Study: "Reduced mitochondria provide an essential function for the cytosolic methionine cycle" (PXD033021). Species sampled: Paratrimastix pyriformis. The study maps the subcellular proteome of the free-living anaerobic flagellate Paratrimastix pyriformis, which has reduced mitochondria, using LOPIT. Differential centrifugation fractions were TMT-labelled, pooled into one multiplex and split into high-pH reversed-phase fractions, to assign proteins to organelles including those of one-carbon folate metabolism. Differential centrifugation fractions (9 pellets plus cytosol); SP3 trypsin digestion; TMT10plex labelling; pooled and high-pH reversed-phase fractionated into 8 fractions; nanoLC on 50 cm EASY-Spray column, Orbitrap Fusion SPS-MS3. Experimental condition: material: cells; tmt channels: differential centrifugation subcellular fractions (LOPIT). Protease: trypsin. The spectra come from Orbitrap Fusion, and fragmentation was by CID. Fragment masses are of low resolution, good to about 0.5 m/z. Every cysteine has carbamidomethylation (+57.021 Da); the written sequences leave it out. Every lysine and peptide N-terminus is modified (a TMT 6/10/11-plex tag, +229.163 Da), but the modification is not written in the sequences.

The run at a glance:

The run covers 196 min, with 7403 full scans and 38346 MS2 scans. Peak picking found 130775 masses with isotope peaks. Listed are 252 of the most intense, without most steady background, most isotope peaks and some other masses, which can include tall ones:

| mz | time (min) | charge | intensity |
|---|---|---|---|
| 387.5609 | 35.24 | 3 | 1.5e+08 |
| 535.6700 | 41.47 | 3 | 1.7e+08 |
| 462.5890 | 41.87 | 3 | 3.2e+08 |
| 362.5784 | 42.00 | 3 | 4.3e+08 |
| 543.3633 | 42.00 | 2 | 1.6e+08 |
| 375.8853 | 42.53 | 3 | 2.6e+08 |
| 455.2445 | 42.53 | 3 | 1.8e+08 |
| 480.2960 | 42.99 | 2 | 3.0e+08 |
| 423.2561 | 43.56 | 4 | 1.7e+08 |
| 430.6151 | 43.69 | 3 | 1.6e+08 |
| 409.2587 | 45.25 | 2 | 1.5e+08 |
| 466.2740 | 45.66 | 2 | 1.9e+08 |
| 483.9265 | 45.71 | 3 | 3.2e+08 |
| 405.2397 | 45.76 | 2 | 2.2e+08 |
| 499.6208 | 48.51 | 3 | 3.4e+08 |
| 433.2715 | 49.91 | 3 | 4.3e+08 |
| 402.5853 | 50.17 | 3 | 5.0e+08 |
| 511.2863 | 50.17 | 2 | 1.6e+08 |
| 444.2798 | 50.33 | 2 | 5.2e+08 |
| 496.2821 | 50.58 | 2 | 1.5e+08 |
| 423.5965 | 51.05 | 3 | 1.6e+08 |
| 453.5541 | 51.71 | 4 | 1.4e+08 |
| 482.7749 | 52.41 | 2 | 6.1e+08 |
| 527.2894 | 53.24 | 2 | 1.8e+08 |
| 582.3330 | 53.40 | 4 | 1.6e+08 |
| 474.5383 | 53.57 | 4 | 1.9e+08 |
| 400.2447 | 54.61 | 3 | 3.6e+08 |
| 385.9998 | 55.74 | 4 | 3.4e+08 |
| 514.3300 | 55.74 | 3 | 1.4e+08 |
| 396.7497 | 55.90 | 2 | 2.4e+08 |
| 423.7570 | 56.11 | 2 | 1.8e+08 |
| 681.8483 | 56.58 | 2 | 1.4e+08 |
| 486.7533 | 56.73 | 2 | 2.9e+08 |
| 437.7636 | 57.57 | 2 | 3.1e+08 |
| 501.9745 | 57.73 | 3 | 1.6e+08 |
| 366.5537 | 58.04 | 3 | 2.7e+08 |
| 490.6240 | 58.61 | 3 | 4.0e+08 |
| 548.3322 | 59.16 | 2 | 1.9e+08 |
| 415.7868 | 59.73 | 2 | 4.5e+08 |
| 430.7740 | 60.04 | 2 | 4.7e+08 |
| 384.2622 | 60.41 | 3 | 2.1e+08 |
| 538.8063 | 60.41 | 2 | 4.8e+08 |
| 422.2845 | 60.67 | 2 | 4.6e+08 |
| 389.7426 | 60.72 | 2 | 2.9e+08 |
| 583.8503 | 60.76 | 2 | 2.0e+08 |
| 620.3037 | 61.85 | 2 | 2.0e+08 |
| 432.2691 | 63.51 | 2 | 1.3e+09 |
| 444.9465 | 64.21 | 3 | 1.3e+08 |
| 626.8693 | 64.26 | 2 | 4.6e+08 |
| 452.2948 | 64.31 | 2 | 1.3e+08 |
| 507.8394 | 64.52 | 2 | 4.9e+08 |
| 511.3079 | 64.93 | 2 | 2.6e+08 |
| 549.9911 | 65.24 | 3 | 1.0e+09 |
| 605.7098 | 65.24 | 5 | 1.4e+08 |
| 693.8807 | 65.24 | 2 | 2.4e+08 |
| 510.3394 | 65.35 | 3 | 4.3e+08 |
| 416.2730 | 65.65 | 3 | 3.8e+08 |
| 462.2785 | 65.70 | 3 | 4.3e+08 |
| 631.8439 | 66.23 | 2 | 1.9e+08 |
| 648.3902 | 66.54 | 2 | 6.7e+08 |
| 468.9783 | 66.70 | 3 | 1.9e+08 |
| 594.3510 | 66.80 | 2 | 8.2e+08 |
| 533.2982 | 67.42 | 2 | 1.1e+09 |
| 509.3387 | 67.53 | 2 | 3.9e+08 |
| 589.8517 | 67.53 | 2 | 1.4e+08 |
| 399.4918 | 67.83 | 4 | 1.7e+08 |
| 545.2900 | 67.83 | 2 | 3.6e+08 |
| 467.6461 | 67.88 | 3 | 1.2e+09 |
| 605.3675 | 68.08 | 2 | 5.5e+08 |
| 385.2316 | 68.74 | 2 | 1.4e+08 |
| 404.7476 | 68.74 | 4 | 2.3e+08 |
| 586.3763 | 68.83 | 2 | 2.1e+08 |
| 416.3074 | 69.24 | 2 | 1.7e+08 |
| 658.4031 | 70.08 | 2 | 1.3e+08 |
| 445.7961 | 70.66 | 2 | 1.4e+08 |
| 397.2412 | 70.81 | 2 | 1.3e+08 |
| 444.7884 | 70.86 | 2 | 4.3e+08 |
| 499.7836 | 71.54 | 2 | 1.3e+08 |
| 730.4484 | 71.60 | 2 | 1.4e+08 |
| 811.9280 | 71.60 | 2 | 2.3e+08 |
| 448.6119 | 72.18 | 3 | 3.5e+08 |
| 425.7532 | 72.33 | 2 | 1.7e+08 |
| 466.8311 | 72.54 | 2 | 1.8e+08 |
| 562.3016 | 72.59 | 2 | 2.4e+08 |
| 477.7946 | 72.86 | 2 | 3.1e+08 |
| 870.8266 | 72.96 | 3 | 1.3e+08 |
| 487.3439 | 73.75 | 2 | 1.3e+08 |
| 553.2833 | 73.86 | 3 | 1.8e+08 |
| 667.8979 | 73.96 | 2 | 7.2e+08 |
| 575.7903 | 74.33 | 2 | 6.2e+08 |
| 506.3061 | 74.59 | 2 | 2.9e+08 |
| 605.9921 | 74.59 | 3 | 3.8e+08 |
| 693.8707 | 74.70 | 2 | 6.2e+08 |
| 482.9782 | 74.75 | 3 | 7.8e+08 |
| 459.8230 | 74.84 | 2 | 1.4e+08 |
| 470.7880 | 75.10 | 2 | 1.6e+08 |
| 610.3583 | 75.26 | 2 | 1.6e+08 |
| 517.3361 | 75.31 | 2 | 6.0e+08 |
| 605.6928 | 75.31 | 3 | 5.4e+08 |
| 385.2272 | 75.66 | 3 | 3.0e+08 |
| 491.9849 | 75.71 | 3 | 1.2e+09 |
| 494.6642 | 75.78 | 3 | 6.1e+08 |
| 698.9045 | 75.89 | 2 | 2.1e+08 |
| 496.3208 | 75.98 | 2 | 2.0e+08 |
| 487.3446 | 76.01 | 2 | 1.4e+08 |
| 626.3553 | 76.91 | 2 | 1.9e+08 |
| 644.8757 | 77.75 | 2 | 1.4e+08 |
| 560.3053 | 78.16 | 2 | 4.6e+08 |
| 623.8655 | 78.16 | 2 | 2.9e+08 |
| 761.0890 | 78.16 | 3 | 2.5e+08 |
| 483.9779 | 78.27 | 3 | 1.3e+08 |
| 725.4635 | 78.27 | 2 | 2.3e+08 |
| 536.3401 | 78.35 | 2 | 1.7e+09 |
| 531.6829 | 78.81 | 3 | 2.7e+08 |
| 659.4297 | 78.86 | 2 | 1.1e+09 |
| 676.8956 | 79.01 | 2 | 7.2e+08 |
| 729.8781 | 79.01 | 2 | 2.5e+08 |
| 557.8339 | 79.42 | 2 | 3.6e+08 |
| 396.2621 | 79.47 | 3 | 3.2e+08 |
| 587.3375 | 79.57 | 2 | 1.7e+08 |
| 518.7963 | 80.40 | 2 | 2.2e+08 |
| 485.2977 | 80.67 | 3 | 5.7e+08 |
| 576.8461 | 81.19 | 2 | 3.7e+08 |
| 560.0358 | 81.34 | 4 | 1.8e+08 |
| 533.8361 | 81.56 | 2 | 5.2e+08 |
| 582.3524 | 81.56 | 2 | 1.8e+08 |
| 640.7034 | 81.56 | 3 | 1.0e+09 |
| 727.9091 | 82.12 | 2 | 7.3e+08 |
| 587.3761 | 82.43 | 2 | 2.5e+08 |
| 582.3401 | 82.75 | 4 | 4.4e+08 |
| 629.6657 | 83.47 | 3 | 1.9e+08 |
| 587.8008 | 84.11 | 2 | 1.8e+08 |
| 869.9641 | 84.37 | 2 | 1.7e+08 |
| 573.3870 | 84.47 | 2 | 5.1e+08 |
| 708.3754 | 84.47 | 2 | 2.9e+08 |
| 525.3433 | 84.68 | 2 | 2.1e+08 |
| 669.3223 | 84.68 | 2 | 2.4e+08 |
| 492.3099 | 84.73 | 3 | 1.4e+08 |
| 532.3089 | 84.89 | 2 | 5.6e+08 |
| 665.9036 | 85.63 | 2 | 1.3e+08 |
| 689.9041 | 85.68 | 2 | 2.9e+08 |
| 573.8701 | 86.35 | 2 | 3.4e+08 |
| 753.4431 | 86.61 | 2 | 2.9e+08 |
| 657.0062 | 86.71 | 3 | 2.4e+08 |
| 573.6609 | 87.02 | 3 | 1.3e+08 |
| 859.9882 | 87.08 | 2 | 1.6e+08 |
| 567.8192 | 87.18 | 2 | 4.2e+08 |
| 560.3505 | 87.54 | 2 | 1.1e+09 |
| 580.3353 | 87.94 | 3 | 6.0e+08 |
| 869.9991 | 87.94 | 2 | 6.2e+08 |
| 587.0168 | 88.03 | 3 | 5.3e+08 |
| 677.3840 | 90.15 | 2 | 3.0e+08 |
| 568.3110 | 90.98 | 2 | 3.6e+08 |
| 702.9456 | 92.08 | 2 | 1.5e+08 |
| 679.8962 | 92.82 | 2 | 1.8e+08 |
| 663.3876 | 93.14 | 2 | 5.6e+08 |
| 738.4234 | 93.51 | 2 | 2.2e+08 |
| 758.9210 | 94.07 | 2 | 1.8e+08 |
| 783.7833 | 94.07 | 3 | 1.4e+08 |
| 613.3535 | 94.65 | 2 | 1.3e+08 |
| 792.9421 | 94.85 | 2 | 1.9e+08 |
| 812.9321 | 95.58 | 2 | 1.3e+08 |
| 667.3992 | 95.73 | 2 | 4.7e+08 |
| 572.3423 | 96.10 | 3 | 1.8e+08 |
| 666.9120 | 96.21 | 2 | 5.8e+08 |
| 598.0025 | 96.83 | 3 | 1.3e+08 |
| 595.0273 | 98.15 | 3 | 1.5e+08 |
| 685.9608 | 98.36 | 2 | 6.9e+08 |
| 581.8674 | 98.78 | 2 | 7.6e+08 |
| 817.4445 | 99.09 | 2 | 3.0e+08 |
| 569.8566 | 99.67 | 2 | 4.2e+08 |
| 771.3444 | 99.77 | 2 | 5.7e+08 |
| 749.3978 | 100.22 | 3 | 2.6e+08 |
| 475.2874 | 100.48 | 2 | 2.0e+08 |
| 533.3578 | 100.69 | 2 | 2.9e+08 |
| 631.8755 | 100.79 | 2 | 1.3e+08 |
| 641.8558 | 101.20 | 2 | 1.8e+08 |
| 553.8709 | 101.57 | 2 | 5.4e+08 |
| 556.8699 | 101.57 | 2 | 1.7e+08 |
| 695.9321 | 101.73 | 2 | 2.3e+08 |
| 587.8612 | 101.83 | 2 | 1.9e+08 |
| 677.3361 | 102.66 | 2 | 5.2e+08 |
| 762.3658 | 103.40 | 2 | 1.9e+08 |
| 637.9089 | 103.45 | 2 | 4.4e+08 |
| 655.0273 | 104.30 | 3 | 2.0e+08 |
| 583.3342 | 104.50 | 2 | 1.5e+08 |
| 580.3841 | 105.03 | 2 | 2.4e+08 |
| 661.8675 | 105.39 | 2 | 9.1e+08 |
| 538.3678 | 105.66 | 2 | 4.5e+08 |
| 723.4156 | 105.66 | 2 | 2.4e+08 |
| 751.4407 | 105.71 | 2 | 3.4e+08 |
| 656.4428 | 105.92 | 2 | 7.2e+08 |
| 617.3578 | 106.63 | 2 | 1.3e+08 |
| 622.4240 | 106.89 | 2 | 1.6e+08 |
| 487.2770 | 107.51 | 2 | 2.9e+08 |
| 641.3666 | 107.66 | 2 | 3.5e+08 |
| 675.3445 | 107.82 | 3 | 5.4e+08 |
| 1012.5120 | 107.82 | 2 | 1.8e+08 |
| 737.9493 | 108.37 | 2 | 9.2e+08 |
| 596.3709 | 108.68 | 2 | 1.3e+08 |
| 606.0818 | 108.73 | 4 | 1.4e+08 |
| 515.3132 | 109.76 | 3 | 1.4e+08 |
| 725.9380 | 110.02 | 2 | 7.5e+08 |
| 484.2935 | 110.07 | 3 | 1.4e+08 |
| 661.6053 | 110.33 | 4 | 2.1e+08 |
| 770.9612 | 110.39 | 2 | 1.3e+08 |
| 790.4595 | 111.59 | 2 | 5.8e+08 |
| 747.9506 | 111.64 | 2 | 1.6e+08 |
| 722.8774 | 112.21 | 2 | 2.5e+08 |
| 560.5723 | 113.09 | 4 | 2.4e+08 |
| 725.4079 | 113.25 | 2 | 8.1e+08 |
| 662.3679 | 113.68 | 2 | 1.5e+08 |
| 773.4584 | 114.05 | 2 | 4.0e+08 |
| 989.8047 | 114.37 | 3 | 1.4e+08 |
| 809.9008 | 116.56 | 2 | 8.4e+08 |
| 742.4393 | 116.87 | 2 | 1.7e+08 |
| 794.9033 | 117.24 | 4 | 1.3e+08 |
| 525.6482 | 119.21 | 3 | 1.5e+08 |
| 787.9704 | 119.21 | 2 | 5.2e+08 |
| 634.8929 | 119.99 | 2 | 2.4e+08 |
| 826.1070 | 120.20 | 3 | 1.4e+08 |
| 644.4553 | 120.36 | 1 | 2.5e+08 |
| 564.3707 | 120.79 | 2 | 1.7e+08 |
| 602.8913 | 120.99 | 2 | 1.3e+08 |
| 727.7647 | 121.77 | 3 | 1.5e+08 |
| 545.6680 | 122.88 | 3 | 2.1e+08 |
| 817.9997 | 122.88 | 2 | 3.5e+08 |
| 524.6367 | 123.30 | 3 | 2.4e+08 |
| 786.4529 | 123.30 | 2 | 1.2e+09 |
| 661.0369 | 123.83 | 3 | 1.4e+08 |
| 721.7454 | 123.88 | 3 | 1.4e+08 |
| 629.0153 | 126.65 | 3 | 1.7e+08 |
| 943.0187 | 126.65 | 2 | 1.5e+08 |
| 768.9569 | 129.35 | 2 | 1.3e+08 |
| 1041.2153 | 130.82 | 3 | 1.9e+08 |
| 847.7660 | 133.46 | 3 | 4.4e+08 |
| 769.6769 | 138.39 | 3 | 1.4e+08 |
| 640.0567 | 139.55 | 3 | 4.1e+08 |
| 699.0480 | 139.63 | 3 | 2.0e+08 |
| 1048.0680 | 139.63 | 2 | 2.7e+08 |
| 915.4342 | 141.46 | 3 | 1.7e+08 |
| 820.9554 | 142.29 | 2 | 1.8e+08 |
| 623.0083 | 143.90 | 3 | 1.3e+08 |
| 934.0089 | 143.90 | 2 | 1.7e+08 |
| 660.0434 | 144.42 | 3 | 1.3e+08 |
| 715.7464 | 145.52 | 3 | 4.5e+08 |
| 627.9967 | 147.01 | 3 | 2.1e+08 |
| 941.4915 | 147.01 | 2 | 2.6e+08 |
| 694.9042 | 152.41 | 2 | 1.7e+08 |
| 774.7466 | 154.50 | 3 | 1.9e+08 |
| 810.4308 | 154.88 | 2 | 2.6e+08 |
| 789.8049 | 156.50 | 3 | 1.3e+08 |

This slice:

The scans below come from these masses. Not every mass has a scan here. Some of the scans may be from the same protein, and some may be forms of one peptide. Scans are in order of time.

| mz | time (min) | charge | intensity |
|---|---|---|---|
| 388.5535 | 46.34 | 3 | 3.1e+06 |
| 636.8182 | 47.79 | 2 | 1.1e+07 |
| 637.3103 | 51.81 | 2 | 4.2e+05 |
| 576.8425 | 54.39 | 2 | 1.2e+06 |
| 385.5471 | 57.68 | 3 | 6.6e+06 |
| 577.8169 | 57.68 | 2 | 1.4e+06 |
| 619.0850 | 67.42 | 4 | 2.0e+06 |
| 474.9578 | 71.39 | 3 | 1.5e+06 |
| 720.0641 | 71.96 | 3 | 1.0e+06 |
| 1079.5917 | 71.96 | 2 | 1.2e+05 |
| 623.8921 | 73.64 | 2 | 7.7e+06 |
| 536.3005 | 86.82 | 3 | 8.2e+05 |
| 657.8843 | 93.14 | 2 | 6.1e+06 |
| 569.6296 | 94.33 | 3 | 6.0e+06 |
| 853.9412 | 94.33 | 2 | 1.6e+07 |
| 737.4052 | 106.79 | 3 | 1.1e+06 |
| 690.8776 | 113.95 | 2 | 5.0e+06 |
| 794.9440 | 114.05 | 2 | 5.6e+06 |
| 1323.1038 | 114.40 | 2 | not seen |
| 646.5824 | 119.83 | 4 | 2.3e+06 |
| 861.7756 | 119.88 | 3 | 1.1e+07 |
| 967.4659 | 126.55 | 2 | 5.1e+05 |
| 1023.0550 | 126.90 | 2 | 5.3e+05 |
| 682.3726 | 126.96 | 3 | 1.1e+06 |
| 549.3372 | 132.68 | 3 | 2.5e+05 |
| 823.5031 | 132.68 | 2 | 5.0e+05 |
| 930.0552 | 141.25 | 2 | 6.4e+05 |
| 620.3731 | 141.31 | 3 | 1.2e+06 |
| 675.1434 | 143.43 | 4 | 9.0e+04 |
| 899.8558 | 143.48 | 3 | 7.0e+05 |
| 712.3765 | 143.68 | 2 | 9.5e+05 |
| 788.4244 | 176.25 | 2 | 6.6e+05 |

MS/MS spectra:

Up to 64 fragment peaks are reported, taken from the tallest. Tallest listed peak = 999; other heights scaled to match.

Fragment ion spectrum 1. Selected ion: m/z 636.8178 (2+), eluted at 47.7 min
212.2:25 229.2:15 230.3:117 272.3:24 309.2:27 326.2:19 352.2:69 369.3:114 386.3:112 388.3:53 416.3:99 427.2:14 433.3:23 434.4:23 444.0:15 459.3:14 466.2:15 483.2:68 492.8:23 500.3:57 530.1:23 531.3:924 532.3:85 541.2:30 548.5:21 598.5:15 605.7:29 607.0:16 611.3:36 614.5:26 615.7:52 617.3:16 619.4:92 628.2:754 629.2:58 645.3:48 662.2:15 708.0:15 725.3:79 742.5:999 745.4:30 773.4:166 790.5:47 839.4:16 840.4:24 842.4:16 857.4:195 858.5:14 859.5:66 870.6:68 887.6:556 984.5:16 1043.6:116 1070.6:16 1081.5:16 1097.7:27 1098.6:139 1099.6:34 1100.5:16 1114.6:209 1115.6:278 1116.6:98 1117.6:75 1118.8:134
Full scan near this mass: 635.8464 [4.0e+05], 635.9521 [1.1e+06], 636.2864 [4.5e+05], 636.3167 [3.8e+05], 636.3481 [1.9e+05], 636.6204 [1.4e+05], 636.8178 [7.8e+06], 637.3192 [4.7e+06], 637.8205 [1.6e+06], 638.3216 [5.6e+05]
Potential peptides: {"WDNQNPNR": "99%"}
Source protein: 77 kDa echinoderm microtubule-associated protein (PAPYR_3191, A0ABQ8UN01)
Assignments: y3 (386.3), y4 (500.3), y6 (742.5), y7 (857.4), b1 (416.3), b2 (531.3), b3 (645.3), b4 (773.4), b5 (887.6), b6 (984.5), b7 (1098.6), y2-NH3 (272.3), y3-NH3 (369.3), y4-NH3 (483.2), y5-NH3 (611.3), y6-NH3 (725.3), y7-NH3 (840.4), b5-NH3 (870.6), a1 (388.3), a3 (617.3), a4 (745.4), a5 (859.5), b2 isotope (532.3), y7 isotope (858.5), b7 isotope (1099.6)

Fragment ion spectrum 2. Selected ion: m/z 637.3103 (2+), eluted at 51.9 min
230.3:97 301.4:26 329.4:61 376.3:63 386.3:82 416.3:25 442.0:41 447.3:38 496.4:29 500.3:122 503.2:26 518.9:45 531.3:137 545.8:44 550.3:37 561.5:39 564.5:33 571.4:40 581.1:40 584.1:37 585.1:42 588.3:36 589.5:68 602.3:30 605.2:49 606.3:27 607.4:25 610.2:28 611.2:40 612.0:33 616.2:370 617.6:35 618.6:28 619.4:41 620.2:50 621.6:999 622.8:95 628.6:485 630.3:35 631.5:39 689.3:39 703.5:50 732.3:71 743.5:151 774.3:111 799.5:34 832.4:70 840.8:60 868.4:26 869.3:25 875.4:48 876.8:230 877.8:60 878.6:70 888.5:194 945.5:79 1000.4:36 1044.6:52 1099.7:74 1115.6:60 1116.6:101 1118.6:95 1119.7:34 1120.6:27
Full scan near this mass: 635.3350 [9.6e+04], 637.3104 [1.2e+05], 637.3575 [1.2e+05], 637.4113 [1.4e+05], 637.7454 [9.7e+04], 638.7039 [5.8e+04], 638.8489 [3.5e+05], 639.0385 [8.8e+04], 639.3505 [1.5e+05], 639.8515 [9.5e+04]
Relative to scan 1, the neutral mass is about 0.98 Da heavier. Recurring here: that scan's b1, b2, y3 and y4.
Potential peptides: {"WDN(deam)QNPNR": "85%", "WDNQ(deam)NPNR": "10%"}
These differ only in where the modification sits.
Source protein: 77 kDa echinoderm microtubule-associated protein (PAPYR_3191, A0ABQ8UN01)
Assignments for the first candidate: y3 (386.3), y4 (500.3), y6 (743.5), b1 (416.3), b2 (531.3), b4 (774.3), b5 (888.5), b7 (1099.7), parent-H2O 2+ (628.6)

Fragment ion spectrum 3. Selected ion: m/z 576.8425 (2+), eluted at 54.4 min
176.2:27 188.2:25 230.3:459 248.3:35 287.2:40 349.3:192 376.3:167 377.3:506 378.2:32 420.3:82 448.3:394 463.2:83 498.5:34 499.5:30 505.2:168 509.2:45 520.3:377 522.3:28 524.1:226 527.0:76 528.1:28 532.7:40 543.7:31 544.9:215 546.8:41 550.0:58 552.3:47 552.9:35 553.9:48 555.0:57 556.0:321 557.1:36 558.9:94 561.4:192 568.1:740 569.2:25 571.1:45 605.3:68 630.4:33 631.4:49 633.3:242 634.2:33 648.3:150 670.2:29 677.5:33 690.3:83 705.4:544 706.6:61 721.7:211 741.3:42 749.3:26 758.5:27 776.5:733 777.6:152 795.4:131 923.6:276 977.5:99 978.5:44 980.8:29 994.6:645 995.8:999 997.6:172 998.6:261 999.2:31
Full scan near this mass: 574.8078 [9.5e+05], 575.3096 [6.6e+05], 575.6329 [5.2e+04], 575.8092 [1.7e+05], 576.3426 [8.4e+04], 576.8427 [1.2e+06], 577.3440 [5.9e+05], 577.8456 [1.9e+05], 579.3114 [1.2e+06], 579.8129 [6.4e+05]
Potential peptides: {"FAGQGSK": "99%"}
Source protein: 77 kDa echinoderm microtubule-associated protein (PAPYR_3191, A0ABQ8UN01)
Assignments: y1 (376.3), y2 (463.2), y3 (520.3), y4 (648.3), y5 (705.4), y6 (776.5), b1 (377.3), b2 (448.3), b3 (505.2), b4 (633.3), b5 (690.3), y4-H2O (630.4), y4-NH3 (631.4), y6-H2O (758.5), a1 (349.3), a2 (420.3), parent-H2O 2+ (568.1), b1 isotope (378.2), b4 isotope (634.2), y5 isotope (706.6), y6 isotope (777.6)

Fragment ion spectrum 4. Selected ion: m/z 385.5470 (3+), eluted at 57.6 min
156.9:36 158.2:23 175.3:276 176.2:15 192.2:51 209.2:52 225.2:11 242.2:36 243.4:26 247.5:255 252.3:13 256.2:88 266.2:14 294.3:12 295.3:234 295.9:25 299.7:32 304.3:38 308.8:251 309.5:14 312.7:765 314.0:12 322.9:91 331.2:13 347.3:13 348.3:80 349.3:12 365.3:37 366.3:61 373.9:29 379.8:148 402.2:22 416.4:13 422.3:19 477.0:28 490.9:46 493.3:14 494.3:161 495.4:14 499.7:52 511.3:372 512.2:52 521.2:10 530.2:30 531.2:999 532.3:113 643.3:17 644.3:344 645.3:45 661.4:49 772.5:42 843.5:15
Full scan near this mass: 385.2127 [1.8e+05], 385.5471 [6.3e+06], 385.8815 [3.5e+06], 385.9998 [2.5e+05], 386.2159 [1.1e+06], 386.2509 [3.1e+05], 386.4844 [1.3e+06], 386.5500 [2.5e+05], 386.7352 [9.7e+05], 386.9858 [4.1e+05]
Potential peptides: {"WDIQAHR": "99%"}
Source protein: 77 kDa echinoderm microtubule-associated protein (PAPYR_3191, A0ABQ8UN01)
Assignments: y1 (175.3), y3 2+ (192.2), y4 (511.3), y4 2+ (256.2), y5 2+ (312.7), b2 (531.2), b3 (644.3), b3 2+ (322.9), b4 (772.5), b6 2+ (490.9), y3-NH3 (366.3), y4-NH3 (494.3), y6 3+ or y4-NH3 2+ (247.5), parent-H2O 3+ (379.8), y4-NH3 isotope (495.4), y4 isotope (512.2), b2 isotope (532.3), b3 isotope (645.3)

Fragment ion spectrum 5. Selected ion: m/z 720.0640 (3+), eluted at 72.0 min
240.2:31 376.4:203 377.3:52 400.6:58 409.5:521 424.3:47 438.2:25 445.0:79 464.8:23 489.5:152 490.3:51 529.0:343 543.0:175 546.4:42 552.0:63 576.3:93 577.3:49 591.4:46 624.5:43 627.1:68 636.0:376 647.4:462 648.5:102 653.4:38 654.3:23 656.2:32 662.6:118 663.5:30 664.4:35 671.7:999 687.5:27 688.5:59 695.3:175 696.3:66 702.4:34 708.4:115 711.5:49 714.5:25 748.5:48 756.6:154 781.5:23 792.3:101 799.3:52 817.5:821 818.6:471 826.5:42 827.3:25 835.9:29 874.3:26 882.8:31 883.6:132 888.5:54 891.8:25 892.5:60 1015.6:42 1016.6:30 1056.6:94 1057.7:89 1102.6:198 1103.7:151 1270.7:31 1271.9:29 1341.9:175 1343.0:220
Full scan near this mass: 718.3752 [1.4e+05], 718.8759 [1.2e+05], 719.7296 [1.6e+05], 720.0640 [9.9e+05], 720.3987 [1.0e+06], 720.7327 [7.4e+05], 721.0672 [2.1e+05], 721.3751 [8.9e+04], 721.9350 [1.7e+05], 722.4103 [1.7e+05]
Potential peptides: {"TGSATPPSSSPAAPGSSIK": "99%"}
Source protein: Intraflagellar transport protein 52 (PAPYR_10956, A0ABQ8UAJ7)
Assignments: y1 (376.4), y2 (489.5), y3 (576.3), y6 (817.5), y6 2+ (409.5), y7 (888.5), y7 2+ (445.0), y9 (1056.6), y9 2+ (529.0), y13 2+ (708.4), y14 2+ (756.6), b4 (546.4), b5 (647.4), b9 (1015.6), b10 (1102.6), b10 2+ (552.0), b12 (1270.7), b12 2+ (636.0), b13 (1341.9), b13 2+ (671.7), b16 2+ (792.3), b10-H2O 2+ (543.0), b11-H2O 2+ (591.4), b12-H2O 2+ (627.1), b13-H2O 2+ (662.6), b17-H2O 2+ (826.5), y1 isotope (377.3), y2 isotope (490.3), b5 isotope (648.5), y6 isotope (818.6), b9 isotope (1016.6), b10 isotope (1103.7), b12 isotope (1271.9)

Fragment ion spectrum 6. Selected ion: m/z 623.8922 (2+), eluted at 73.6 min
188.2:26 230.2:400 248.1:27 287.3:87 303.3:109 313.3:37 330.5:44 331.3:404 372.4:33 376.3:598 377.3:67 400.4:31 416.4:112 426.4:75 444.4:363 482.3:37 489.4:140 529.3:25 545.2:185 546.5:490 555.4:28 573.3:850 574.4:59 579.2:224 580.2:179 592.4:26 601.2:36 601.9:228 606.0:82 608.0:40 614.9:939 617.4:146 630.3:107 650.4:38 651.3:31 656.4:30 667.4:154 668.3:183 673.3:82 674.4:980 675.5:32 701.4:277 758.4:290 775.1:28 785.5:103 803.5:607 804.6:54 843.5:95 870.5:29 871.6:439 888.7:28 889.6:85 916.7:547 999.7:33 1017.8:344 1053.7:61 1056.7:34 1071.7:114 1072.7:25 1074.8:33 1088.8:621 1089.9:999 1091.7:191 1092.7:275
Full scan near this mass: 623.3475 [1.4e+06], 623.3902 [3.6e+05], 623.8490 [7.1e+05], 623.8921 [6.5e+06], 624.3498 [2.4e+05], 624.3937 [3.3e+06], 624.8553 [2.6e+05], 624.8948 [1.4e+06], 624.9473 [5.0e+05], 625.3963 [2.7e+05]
Potential peptides: {"TIEGAGIK": "99%"}
Source protein: 77 kDa echinoderm microtubule-associated protein (PAPYR_3191, A0ABQ8UN01)
Assignments: y1 (376.3), y2 (489.4), y3 (546.5), y4 (617.4), y5 (674.4), y6 (803.5), y7 (916.7), b1 (331.3), b2 (444.4), b3 (573.3), b4 (630.3), b5 (701.4), b6 (758.4), b7 (871.6), y3-NH3 (529.3), y5-H2O (656.4), y6-H2O (785.5), b2-H2O (426.4), b3-H2O (555.4), a1 (303.3), a2 (416.4), a7 (843.5), parent-H2O 2+ (614.9), y1 isotope (377.3), b3 isotope (574.4), y5 isotope (675.5), y6 isotope (804.6)

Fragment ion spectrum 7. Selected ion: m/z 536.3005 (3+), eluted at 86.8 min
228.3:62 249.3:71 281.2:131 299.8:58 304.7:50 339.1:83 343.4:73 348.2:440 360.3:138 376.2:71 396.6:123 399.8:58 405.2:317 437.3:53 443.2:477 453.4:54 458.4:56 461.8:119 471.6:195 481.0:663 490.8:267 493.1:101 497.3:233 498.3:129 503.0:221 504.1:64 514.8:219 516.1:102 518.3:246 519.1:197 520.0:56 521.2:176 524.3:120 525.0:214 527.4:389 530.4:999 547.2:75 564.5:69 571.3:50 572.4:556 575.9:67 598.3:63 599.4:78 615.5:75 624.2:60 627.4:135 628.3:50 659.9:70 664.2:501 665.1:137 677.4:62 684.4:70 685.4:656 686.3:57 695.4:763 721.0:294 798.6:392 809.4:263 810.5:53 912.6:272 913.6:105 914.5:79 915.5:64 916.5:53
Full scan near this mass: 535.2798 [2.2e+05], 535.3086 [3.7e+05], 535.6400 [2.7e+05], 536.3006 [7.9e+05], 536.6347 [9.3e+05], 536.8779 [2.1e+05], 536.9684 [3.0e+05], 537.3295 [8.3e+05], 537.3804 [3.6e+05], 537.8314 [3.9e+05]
Potential peptides: {"LNDLLNPTHANR": "99%"}
Source protein: Epidermal growth factor receptor substrate 15 (PAPYR_9630, A0ABQ8U7U6)
Assignments: y3 (360.3), y4 (497.3), y4 2+ (249.3), y5 (598.3), y5 2+ (299.8), y6 (695.4), y6 2+ (348.2), y7 (809.4), y7 2+ (405.2), y8 2+ (461.8), y9 2+ (518.3), y10 2+ (575.9), b1 (343.4), b3 (572.4), b4 (685.4), b5 (798.6), b6 (912.6), b10 2+ (659.9), y6-H2O (677.4), parent-H2O 3+ (530.4), b4 isotope (686.3), y7 isotope (810.5), b6 isotope (913.6)

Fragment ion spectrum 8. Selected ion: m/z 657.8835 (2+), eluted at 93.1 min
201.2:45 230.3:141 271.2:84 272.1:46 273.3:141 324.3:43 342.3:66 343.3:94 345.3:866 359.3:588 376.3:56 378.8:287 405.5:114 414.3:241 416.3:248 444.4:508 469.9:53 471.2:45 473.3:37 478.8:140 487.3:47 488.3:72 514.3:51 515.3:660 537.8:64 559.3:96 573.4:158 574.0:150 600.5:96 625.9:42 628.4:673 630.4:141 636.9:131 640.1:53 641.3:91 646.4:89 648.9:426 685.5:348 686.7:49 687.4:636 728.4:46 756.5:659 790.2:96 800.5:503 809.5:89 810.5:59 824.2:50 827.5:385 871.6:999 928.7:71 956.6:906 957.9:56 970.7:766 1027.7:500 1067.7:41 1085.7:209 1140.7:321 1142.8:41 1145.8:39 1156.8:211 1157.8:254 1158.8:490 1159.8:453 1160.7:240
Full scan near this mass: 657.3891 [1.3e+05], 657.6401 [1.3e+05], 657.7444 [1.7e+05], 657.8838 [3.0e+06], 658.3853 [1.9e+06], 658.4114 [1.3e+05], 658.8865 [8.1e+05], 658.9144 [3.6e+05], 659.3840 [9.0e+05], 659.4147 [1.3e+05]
Potential peptides: {"DVALGAAEALR": "99%"}
Source protein: Uncharacterized protein (PAPYR_367, A0ABQ8UX08)
Assignments: y3 (359.3), y4 (488.3), y5 (559.3), y6 (630.4), y7 (687.4), y8 (800.5), y9 (871.6), y10 (970.7), b1 (345.3), b2 (444.4), b3 (515.3), b4 (628.4), b5 (685.5), b6 (756.5), b7 (827.5), b8 (956.6), b9 (1027.7), b10 (1140.7), y3-NH3 (342.3), y4-NH3 (471.2), b7-H2O (809.5), a2 (416.3), a3 (487.3), a4 (600.5), a8 (928.7), y2-NH3 or y5-H2O 2+ (271.2), parent-H2O 2+ (648.9)

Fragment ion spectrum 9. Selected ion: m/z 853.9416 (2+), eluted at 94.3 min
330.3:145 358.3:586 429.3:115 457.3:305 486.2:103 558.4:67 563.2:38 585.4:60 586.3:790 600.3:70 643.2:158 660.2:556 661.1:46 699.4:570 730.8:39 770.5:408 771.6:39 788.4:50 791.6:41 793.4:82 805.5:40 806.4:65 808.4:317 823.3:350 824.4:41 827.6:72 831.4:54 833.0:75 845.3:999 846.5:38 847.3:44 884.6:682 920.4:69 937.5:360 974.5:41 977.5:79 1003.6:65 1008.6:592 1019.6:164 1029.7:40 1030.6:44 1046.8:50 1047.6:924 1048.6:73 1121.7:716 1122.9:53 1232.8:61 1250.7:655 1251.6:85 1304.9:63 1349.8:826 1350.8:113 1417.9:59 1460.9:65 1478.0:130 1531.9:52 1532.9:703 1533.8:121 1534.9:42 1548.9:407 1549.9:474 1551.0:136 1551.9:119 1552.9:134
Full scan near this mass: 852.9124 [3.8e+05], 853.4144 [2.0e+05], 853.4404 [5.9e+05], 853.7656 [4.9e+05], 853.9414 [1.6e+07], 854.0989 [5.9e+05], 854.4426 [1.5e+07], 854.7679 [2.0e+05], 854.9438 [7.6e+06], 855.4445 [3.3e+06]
Potential peptides: {"QVELANYPCIDR": "99%"}
Source protein: 77 kDa echinoderm microtubule-associated protein (PAPYR_3191, A0ABQ8UN01)
Assignments: y4 (563.2), y5 (660.2), y6 (823.3), y7 (937.5), y8 (1008.6), y9 (1121.7), y10 (1250.7), y11 (1349.8), b1 (358.3), b2 (457.3), b3 (586.3), b4 (699.4), b5 (770.5), b6 (884.6), b7 (1047.6), b9 (1304.9), b10 (1417.9), b11 (1532.9), y5-NH3 (643.2), y6-H2O (805.5), y6-NH3 (806.4), y7-NH3 (920.4), y10-H2O (1232.8), b7-H2O (1029.7), b7-NH3 (1030.6), a1 (330.3), a2 (429.3), a3 (558.4), a7 (1019.6), parent-H2O 2+ (845.3), y5 isotope (661.1), b5 isotope (771.6), y6 isotope (824.4), b7 isotope (1048.6), y10 isotope (1251.6), y11 isotope (1350.8), b11 isotope (1533.8)

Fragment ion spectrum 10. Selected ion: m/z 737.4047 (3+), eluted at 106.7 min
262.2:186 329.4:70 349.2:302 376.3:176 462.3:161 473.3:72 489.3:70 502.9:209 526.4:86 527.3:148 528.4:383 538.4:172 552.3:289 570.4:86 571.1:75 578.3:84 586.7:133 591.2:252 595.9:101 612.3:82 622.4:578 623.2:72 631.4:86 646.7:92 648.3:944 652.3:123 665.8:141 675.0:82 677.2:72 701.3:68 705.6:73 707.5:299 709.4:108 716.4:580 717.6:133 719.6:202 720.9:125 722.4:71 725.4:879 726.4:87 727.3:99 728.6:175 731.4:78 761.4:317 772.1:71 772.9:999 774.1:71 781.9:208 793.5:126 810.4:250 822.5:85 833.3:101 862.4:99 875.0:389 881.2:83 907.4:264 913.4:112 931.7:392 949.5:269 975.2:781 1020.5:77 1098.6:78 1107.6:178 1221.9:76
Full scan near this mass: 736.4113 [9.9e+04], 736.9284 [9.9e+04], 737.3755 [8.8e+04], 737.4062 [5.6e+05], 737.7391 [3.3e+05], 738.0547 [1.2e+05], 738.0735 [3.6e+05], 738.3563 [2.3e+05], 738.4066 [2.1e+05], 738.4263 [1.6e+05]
Potential peptides: {"VAQPPANPVSASTLGELSSR": "99%"}
Source protein: Epidermal growth factor receptor substrate 15 (PAPYR_9630, A0ABQ8U7U6)
Assignments: y2 (262.2), y3 (349.2), y4 (462.3), y5 (591.2), y6 (648.3), y7 (761.4), y8 (862.4), y9 (949.5), y10 (1020.5), y11 (1107.6), y13 2+ (652.3), y14 2+ (709.4), b1 (329.4), b3 (528.4), b5 (722.4), b7 (907.4), b10 2+ (595.9), b12 2+ (675.0), b13 2+ (725.4), b14 2+ (781.9), b15 2+ (810.4), b16 2+ (875.0), b17 2+ (931.7), b18 2+ (975.2), b11-H2O 2+ (622.4), b13-H2O 2+ (716.4), b14-H2O 2+ (772.9), b11 2+ or y6-NH3 (631.4), b6 or y16 2+ (793.5), parent-H2O 3+ (731.4)

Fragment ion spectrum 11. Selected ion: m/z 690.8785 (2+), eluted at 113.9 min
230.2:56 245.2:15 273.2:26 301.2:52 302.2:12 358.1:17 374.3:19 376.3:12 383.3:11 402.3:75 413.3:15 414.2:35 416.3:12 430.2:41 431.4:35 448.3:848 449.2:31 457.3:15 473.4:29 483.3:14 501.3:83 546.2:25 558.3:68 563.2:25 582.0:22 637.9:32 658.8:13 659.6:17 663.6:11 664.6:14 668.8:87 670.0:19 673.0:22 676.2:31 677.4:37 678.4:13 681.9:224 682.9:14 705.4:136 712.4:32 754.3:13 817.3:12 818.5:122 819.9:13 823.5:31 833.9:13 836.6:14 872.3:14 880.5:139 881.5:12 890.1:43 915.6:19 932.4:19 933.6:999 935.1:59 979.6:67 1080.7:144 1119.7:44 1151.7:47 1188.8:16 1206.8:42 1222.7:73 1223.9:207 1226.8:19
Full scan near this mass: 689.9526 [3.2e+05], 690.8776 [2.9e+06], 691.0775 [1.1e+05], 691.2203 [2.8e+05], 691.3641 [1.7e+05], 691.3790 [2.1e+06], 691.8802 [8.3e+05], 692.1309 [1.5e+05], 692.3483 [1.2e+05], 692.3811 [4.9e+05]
Potential peptides: {"ATVGFIDWSR": "99%"}
Source protein: 77 kDa echinoderm microtubule-associated protein (PAPYR_3191, A0ABQ8UN01)
Assignments: y3 (448.3), y4 (563.2), y6 (823.5), y7 (880.5), y8 (979.6), y9 (1080.7), b1 (301.2), b2 (402.3), b3 (501.3), b4 (558.3), b5 (705.4), b6 (818.5), b7 (933.6), b8 (1119.7), b9 (1206.8), y3-H2O (430.2), y4-NH3 (546.2), a1 (273.2), a3 (473.4), a5 (677.4), parent-H2O 2+ (681.9), y3 isotope (449.2), y7 isotope (881.5)

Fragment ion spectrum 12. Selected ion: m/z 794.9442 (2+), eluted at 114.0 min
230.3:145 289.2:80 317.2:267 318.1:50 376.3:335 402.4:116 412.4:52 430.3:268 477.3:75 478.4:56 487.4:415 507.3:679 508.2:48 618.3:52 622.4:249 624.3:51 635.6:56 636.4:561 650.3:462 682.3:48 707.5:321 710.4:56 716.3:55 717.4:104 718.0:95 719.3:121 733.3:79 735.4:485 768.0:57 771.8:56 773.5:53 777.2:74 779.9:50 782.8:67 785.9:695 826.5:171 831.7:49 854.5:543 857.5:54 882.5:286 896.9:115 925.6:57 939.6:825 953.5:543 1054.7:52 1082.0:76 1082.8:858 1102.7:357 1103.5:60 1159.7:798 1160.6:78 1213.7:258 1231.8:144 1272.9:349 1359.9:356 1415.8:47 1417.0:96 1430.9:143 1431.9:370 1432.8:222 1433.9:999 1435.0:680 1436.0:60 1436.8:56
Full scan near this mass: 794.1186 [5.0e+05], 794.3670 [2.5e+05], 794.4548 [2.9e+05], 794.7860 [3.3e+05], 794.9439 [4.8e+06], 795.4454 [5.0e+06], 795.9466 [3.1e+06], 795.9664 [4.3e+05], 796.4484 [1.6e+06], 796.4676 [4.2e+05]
Potential peptides: {"SSLFAFAQPVHR": "80%"}
Source protein: Protein FAN (PAPYR_5708, A0ABQ8UJC4), if the peptide is right
Assignments: y5 (636.4), y6 (707.5), y7 (854.5), y11 (1272.9), b1 (317.2), b5 (735.4), b6 (882.5), b7 (953.5), y5-H2O (618.3), y9-H2O (1054.7), b5-H2O (717.4), a1 (289.2), a2 (376.3), parent-H2O 2+ (785.9)

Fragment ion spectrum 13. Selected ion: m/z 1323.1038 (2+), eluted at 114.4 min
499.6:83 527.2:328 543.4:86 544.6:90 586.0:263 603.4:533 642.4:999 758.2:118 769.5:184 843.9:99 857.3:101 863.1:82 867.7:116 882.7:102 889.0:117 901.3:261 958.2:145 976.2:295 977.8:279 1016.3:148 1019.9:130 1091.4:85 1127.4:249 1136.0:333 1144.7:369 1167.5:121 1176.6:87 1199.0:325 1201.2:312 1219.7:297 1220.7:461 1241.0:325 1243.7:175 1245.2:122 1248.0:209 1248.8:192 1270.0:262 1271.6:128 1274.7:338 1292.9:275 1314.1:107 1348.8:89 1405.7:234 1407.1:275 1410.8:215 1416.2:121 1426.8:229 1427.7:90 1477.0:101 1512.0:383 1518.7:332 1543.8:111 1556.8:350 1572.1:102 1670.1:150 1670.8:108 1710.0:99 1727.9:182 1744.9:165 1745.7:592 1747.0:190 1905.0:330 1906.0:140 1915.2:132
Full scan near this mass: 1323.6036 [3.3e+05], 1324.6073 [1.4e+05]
Potential peptides: {"EPADVCPELGEENPFEAGNADR": "90%"}
Source protein: F-box domain-containing protein (PAPYR_8922, A0ABQ8U9N6)
Assignments: y6 (603.4), y11 (1219.7), y12 (1348.8), y13 (1405.7), y14 (1518.7), y16 (1744.9), y17 (1905.0), b3 (527.2), b4 (642.4), b6 (901.3), b8 (1127.4), b9 (1241.0), b11 (1426.8), b13 (1670.1), a3 (499.6), parent-H2O 2+ (1314.1), b11 isotope (1427.7), y17 isotope (1906.0)

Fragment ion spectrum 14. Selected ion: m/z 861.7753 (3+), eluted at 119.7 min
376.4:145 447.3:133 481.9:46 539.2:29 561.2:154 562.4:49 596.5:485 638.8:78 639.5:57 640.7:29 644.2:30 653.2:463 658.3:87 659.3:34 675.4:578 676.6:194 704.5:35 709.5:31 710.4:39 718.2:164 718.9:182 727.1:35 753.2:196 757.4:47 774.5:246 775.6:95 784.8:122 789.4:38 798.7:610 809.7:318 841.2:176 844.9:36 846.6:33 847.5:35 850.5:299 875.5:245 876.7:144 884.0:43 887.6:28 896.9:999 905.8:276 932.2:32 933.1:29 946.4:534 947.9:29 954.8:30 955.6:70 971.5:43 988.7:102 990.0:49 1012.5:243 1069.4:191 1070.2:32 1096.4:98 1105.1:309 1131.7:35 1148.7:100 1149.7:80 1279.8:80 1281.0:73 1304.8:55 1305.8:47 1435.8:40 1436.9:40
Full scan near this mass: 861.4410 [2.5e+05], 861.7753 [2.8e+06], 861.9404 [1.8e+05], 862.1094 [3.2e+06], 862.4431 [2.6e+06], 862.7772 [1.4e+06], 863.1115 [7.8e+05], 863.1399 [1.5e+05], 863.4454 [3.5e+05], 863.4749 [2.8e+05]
Potential peptides: {"FYLGHDNDIMCLTVNNAK": "99%"}
Source protein: 77 kDa echinoderm microtubule-associated protein (PAPYR_3191, A0ABQ8UN01)
Assignments: y1 (376.4), y2 (447.3), y3 (561.2), y4 (675.4), y5 (774.5), y6 (875.5), y7 (988.7), y8 (1148.7), y9 (1279.8), b4 (710.4), b5 (847.5), b6 2+ (481.9), b8 2+ (596.5), b9 (1304.8), b9 2+ (653.2), b10 (1435.8), b10 2+ (718.2), b11 2+ (798.7), b13 2+ (905.8), b15 2+ (1012.5), b16 2+ (1069.4), y4-NH3 (658.3), y5-NH3 (757.4), y8-NH3 (1131.7), b10-H2O 2+ (709.5), b11-H2O 2+ (789.4), b13-H2O 2+ or b13-NH3 2+ (896.9), b14-H2O 2+ or b14-NH3 2+ (946.4), y3 isotope (562.4), y4-NH3 isotope (659.3), y4 isotope (676.6), y5 isotope (775.6), y6 isotope (876.7), y8 isotope (1149.7), b9 isotope (1305.8), b10 isotope (1436.9)

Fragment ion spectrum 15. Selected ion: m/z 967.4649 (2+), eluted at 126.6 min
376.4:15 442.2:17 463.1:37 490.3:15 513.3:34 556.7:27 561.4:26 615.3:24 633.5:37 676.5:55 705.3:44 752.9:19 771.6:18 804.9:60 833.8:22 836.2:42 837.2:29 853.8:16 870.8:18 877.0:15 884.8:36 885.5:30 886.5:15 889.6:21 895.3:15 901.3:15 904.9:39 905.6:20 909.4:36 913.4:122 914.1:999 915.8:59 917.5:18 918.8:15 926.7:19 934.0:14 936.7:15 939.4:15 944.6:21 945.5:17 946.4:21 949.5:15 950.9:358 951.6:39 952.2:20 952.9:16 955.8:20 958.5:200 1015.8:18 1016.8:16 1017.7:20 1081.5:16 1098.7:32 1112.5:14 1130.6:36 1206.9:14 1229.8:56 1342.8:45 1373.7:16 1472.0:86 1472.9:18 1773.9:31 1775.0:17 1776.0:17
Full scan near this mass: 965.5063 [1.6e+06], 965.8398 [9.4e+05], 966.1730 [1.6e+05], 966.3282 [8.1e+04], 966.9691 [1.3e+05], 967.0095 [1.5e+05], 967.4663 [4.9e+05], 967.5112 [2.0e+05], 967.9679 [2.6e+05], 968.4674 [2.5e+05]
Potential peptides: {"MEAPEETLVLEHCF": "99%"}
Source protein: 77 kDa echinoderm microtubule-associated protein (PAPYR_3191, A0ABQ8UN01)
Assignments: y3 (463.1), y5 (705.3), b3 (561.4), b7 (1017.7), b8 (1130.6), b9 (1229.8), b10 (1342.8), b11 (1472.0), b12 2+ (804.9), parent-H2O 2+ (958.5), b11 isotope (1472.9)

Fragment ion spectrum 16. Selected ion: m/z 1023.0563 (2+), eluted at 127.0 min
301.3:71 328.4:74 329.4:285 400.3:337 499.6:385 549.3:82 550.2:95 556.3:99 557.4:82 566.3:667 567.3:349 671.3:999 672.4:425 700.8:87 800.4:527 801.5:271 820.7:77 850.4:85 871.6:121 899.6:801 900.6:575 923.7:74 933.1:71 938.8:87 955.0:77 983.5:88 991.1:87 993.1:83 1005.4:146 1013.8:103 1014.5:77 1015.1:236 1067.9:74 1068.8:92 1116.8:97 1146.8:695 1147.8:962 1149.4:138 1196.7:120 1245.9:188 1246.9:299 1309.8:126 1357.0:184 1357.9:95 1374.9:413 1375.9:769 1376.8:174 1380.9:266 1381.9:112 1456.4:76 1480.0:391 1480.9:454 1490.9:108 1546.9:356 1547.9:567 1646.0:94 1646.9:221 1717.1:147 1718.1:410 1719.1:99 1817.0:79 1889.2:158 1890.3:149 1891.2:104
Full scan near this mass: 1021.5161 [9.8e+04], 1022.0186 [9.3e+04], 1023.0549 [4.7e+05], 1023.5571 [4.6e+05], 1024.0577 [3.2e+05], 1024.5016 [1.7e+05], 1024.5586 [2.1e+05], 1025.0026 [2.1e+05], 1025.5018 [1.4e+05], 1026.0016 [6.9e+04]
Potential peptides: {"VAVGDEVPAQNAVPFFR": "99%"}
Source protein: Epidermal growth factor receptor substrate 15 (PAPYR_9630, A0ABQ8U7U6)
Assignments: y4 (566.3), y7 (850.4), y10 (1146.8), y11 (1245.9), y12 (1374.9), y14 (1546.9), y15 (1646.0), y16 (1717.1), b1 (329.4), b2 (400.3), b3 (499.6), b4 (556.3), b5 (671.3), b6 (800.4), b7 (899.6), b9 (1067.9), b11 (1309.8), b12 (1380.9), b13 (1480.0), y4-NH3 (549.3), y12-H2O (1357.0), a1 (301.3), a7 (871.6), parent-H2O 2+ (1014.5), b5 isotope (672.4), b6 isotope (801.5), b7 isotope (900.6), y12-H2O isotope (1357.9), b12 isotope (1381.9)

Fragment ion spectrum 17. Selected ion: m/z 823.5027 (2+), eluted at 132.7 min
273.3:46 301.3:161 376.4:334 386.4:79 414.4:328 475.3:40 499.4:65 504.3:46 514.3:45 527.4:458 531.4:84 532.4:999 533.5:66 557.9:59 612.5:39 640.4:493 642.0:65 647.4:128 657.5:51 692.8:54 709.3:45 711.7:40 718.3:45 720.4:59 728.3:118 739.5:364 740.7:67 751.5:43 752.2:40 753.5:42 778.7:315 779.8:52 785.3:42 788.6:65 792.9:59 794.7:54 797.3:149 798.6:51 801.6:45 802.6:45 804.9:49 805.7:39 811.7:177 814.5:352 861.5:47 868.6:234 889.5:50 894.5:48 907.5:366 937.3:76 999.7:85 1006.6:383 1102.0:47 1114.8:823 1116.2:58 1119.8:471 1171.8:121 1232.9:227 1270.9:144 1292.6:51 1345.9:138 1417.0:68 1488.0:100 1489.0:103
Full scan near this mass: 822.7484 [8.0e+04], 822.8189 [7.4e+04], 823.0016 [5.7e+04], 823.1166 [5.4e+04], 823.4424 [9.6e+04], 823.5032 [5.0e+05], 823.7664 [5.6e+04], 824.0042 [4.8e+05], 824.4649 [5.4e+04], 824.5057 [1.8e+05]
Potential peptides: {"ALILVEMDGVK": "99%"}
Source protein: Epidermal growth factor receptor substrate 15 (PAPYR_9630, A0ABQ8U7U6)
Assignments: y1 (376.4), y2 (475.3), y3 (532.4), y4 (647.4), y5 (778.7), y6 (907.5), y7 (1006.6), y8 (1119.8), y9 (1232.9), y10 (1345.9), b1 (301.3), b2 (414.4), b3 (527.4), b4 (640.4), b5 (739.5), b6 (868.6), b7 (999.7), b8 (1114.8), b9 (1171.8), b10 (1270.9), y3-H2O (514.3), y6-H2O (889.5), a1 (273.3), a2 (386.4), a3 (499.4), a4 (612.5), a5 (711.7), parent-H2O 2+ (814.5), y3 isotope (533.5), y5 isotope (779.8)

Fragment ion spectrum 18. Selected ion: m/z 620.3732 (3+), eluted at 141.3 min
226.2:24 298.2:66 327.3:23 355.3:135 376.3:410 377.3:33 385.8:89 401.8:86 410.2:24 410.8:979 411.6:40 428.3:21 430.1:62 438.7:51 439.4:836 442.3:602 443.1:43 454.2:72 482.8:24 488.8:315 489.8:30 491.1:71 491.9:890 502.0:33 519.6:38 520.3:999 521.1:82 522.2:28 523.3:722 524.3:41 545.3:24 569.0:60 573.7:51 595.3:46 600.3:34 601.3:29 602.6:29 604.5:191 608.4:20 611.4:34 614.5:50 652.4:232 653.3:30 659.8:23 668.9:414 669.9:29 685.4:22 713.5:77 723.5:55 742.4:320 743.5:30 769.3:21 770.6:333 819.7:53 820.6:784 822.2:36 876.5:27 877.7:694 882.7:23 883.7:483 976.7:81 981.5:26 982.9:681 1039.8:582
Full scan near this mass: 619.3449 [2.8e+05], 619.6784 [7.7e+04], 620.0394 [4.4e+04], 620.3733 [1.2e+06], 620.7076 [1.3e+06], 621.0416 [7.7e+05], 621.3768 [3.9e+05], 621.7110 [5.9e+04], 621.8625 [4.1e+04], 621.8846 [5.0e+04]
Potential peptides: {"IDAALGIVGPAEFK": "99%"}
Source protein: F-box domain-containing protein (PAPYR_8922, A0ABQ8U9N6)
Assignments: y1 (376.3), y2 (523.3), y3 (652.4), y4 (723.5), y5 (820.6), y5 2+ (410.8), y6 (877.7), y6 2+ (439.4), y7 (976.7), y7 2+ (488.8), b4 (600.3), b5 (713.5), b6 (770.6), b6 2+ (385.8), b7 (883.7), b7 2+ (442.3), b8 (982.9), b8 2+ (491.9), b9 (1039.8), b9 2+ (520.3), b10 2+ (569.0), b11 2+ (604.5), b12 2+ (668.9), b13 2+ (742.4), y1 isotope (377.3), y2 isotope (524.3), y3 isotope (653.3)

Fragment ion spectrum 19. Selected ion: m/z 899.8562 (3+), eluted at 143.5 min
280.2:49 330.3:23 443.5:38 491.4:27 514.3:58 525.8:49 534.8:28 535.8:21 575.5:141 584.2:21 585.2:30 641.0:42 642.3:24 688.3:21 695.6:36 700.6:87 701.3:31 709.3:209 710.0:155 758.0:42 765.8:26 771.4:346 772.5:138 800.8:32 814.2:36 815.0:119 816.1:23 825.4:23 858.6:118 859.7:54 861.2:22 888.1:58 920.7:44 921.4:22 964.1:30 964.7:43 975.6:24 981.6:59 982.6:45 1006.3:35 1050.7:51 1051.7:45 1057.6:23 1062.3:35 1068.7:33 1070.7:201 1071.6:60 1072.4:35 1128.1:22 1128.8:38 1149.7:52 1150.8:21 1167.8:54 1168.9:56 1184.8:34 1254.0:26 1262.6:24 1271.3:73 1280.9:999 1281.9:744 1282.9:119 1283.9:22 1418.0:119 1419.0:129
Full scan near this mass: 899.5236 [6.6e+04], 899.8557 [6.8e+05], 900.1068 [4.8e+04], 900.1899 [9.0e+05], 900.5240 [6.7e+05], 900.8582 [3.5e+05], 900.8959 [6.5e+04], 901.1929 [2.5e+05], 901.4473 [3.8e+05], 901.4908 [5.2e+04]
Potential peptides: {"NVAAGEPISVLHPLPDGLLVLTSR": "99%"}
Source protein: 77 kDa echinoderm microtubule-associated protein (PAPYR_3191, A0ABQ8UN01)
Assignments: y5 (575.5), y8 (858.6), y10 (1070.7), b2 (443.5), b3 (514.3), b5 (642.3), b6 (771.4), b8 (981.6), b9 (1068.7), b10 (1167.8), b13 2+ (758.0), b14 2+ (815.0), b16 2+ (920.7), b19 2+ (1062.3), b9-H2O (1050.7), b10-H2O (1149.7), b12-H2O 2+ or y13-H2O 2+ (700.6), y13 2+ or b12 2+ (709.3), y12 or b11 (1280.9), y13 or b12 (1418.0), b6 isotope (772.5), y8 isotope (859.7), b8 isotope (982.6), y10 isotope (1071.6)

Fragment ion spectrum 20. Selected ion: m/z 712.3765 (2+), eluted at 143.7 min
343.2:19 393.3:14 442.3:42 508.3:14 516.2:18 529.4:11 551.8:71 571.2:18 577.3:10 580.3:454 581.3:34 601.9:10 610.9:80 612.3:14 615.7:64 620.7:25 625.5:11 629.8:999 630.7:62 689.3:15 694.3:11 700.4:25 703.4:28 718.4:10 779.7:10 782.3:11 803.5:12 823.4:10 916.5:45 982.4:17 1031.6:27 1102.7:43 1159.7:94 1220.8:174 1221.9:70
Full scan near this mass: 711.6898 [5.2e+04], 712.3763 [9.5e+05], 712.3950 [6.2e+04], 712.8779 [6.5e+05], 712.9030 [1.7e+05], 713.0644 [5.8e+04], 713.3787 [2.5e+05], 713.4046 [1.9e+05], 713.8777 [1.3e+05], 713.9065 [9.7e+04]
Potential peptides: {"LVSCGGLDAGVF": "90%"}
Source protein: 77 kDa echinoderm microtubule-associated protein (PAPYR_3191, A0ABQ8UN01)
Assignments: b2 (442.3), b6 (803.5), b7 (916.5), b8 (1031.6), b9 (1102.7), b10 (1159.7), parent-H2O 2+ (703.4)

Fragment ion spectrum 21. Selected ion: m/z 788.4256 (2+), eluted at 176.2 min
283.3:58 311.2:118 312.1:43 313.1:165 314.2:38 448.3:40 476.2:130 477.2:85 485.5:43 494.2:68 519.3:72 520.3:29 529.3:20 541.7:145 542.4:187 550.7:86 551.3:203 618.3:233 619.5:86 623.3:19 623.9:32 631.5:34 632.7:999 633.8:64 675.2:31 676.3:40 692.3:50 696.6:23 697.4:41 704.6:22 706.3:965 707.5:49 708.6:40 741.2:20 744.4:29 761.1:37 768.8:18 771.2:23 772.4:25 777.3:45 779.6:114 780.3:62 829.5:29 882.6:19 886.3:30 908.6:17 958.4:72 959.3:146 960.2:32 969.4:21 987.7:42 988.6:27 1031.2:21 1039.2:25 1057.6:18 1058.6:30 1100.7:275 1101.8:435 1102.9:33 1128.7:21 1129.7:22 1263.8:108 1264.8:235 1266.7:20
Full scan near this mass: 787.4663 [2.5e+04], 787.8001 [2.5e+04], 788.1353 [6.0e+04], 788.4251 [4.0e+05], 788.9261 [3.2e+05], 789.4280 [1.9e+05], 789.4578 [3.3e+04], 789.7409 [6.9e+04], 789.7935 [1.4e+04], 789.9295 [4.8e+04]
Potential peptides: {"FAAVGPNTIYFF": "99%"}
Source protein: 77 kDa echinoderm microtubule-associated protein (PAPYR_3191, A0ABQ8UN01)
Assignments: y2 (313.1), y3 (476.2), y8 (958.4), b2 (448.3), b3 (519.3), b4 (618.3), b6 (772.4), b9 (1100.7), b10 (1263.8), parent-H2O 2+ (779.6), b3 isotope (520.3), b4 isotope (619.5)

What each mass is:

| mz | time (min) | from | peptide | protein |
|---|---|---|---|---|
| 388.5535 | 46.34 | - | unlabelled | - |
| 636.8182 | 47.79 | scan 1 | WDNQNPNR | 77 kDa echinoderm microtubule-associated protein (A0ABQ8UN01) |
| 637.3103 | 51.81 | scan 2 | WDN(deam)QNPNR (site uncertain) | 77 kDa echinoderm microtubule-associated protein (A0ABQ8UN01) |
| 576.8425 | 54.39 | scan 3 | FAGQGSK | 77 kDa echinoderm microtubule-associated protein (A0ABQ8UN01) |
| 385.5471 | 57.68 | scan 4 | WDIQAHR | 77 kDa echinoderm microtubule-associated protein (A0ABQ8UN01) |
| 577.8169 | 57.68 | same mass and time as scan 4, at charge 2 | WDIQAHR | 77 kDa echinoderm microtubule-associated protein (A0ABQ8UN01) |
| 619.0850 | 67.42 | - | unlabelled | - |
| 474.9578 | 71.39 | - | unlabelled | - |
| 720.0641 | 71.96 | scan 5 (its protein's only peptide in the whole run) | TGSATPPSSSPAAPGSSIK | Intraflagellar transport protein 52 (A0ABQ8UAJ7) (rests on one peptide) |
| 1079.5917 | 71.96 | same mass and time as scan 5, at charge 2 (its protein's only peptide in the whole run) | TGSATPPSSSPAAPGSSIK | Intraflagellar transport protein 52 (A0ABQ8UAJ7) (rests on one peptide) |
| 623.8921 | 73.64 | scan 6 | TIEGAGIK | 77 kDa echinoderm microtubule-associated protein (A0ABQ8UN01) |
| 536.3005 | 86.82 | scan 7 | LNDLLNPTHANR | Epidermal growth factor receptor substrate 15 (A0ABQ8U7U6) |
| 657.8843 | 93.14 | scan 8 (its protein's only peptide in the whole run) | DVALGAAEALR | Uncharacterized protein (A0ABQ8UX08) (rests on one peptide) |
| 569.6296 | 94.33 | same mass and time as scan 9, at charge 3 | QVELANYPCIDR | 77 kDa echinoderm microtubule-associated protein (A0ABQ8UN01) |
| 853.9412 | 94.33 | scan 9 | QVELANYPCIDR | 77 kDa echinoderm microtubule-associated protein (A0ABQ8UN01) |
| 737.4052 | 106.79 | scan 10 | VAQPPANPVSASTLGELSSR | Epidermal growth factor receptor substrate 15 (A0ABQ8U7U6) |
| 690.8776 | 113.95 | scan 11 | ATVGFIDWSR | 77 kDa echinoderm microtubule-associated protein (A0ABQ8UN01) |
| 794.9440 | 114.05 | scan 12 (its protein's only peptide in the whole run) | SSLFAFAQPVHR (uncertain) | Protein FAN (A0ABQ8UJC4), if the peptide is right (rests on one peptide) |
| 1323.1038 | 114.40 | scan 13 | EPADVCPELGEENPFEAGNADR | F-box domain-containing protein (A0ABQ8U9N6) |
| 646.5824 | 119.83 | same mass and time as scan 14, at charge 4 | FYLGHDNDIMCLTVNNAK | 77 kDa echinoderm microtubule-associated protein (A0ABQ8UN01) |
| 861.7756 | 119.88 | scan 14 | FYLGHDNDIMCLTVNNAK | 77 kDa echinoderm microtubule-associated protein (A0ABQ8UN01) |
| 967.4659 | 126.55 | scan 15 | MEAPEETLVLEHCF | 77 kDa echinoderm microtubule-associated protein (A0ABQ8UN01) |
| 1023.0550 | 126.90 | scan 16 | VAVGDEVPAQNAVPFFR | Epidermal growth factor receptor substrate 15 (A0ABQ8U7U6) |
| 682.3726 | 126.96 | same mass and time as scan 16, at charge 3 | VAVGDEVPAQNAVPFFR | Epidermal growth factor receptor substrate 15 (A0ABQ8U7U6) |
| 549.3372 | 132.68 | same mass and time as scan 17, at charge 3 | ALILVEMDGVK | Epidermal growth factor receptor substrate 15 (A0ABQ8U7U6) |
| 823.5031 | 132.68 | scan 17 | ALILVEMDGVK | Epidermal growth factor receptor substrate 15 (A0ABQ8U7U6) |
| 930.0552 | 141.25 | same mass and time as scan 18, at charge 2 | IDAALGIVGPAEFK | F-box domain-containing protein (A0ABQ8U9N6) |
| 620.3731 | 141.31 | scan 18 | IDAALGIVGPAEFK | F-box domain-containing protein (A0ABQ8U9N6) |
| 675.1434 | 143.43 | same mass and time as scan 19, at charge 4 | NVAAGEPISVLHPLPDGLLVLTSR | 77 kDa echinoderm microtubule-associated protein (A0ABQ8UN01) |
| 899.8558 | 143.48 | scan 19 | NVAAGEPISVLHPLPDGLLVLTSR | 77 kDa echinoderm microtubule-associated protein (A0ABQ8UN01) |
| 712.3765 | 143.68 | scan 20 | LVSCGGLDAGVF | 77 kDa echinoderm microtubule-associated protein (A0ABQ8UN01) |
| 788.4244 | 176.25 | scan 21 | FAAVGPNTIYFF | 77 kDa echinoderm microtubule-associated protein (A0ABQ8UN01) |

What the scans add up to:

- Scans 1, 2, 3, 4, 6, 9, 11, 14, 15, 19, 20 and 21: 11 peptides of 77 kDa echinoderm microtubule-associated protein (PAPYR_3191, A0ABQ8UN01). These scans cover residues 65-78, 117-134, 229-256, 304-327, 332-338, 424-430, 523-532, 612-623 and 649-660 of its 665 residues.
- Scans 7, 10, 16 and 17: 4 peptides of Epidermal growth factor receptor substrate 15 (PAPYR_9630, A0ABQ8U7U6). These scans cover residues 22-38, 161-172, 544-563 and 735-745 of its 1237 residues.
- Scans 13 and 18: 2 peptides of F-box domain-containing protein (PAPYR_8922, A0ABQ8U9N6). These scans cover residues 69-82 and 383-404 of its 1281 residues.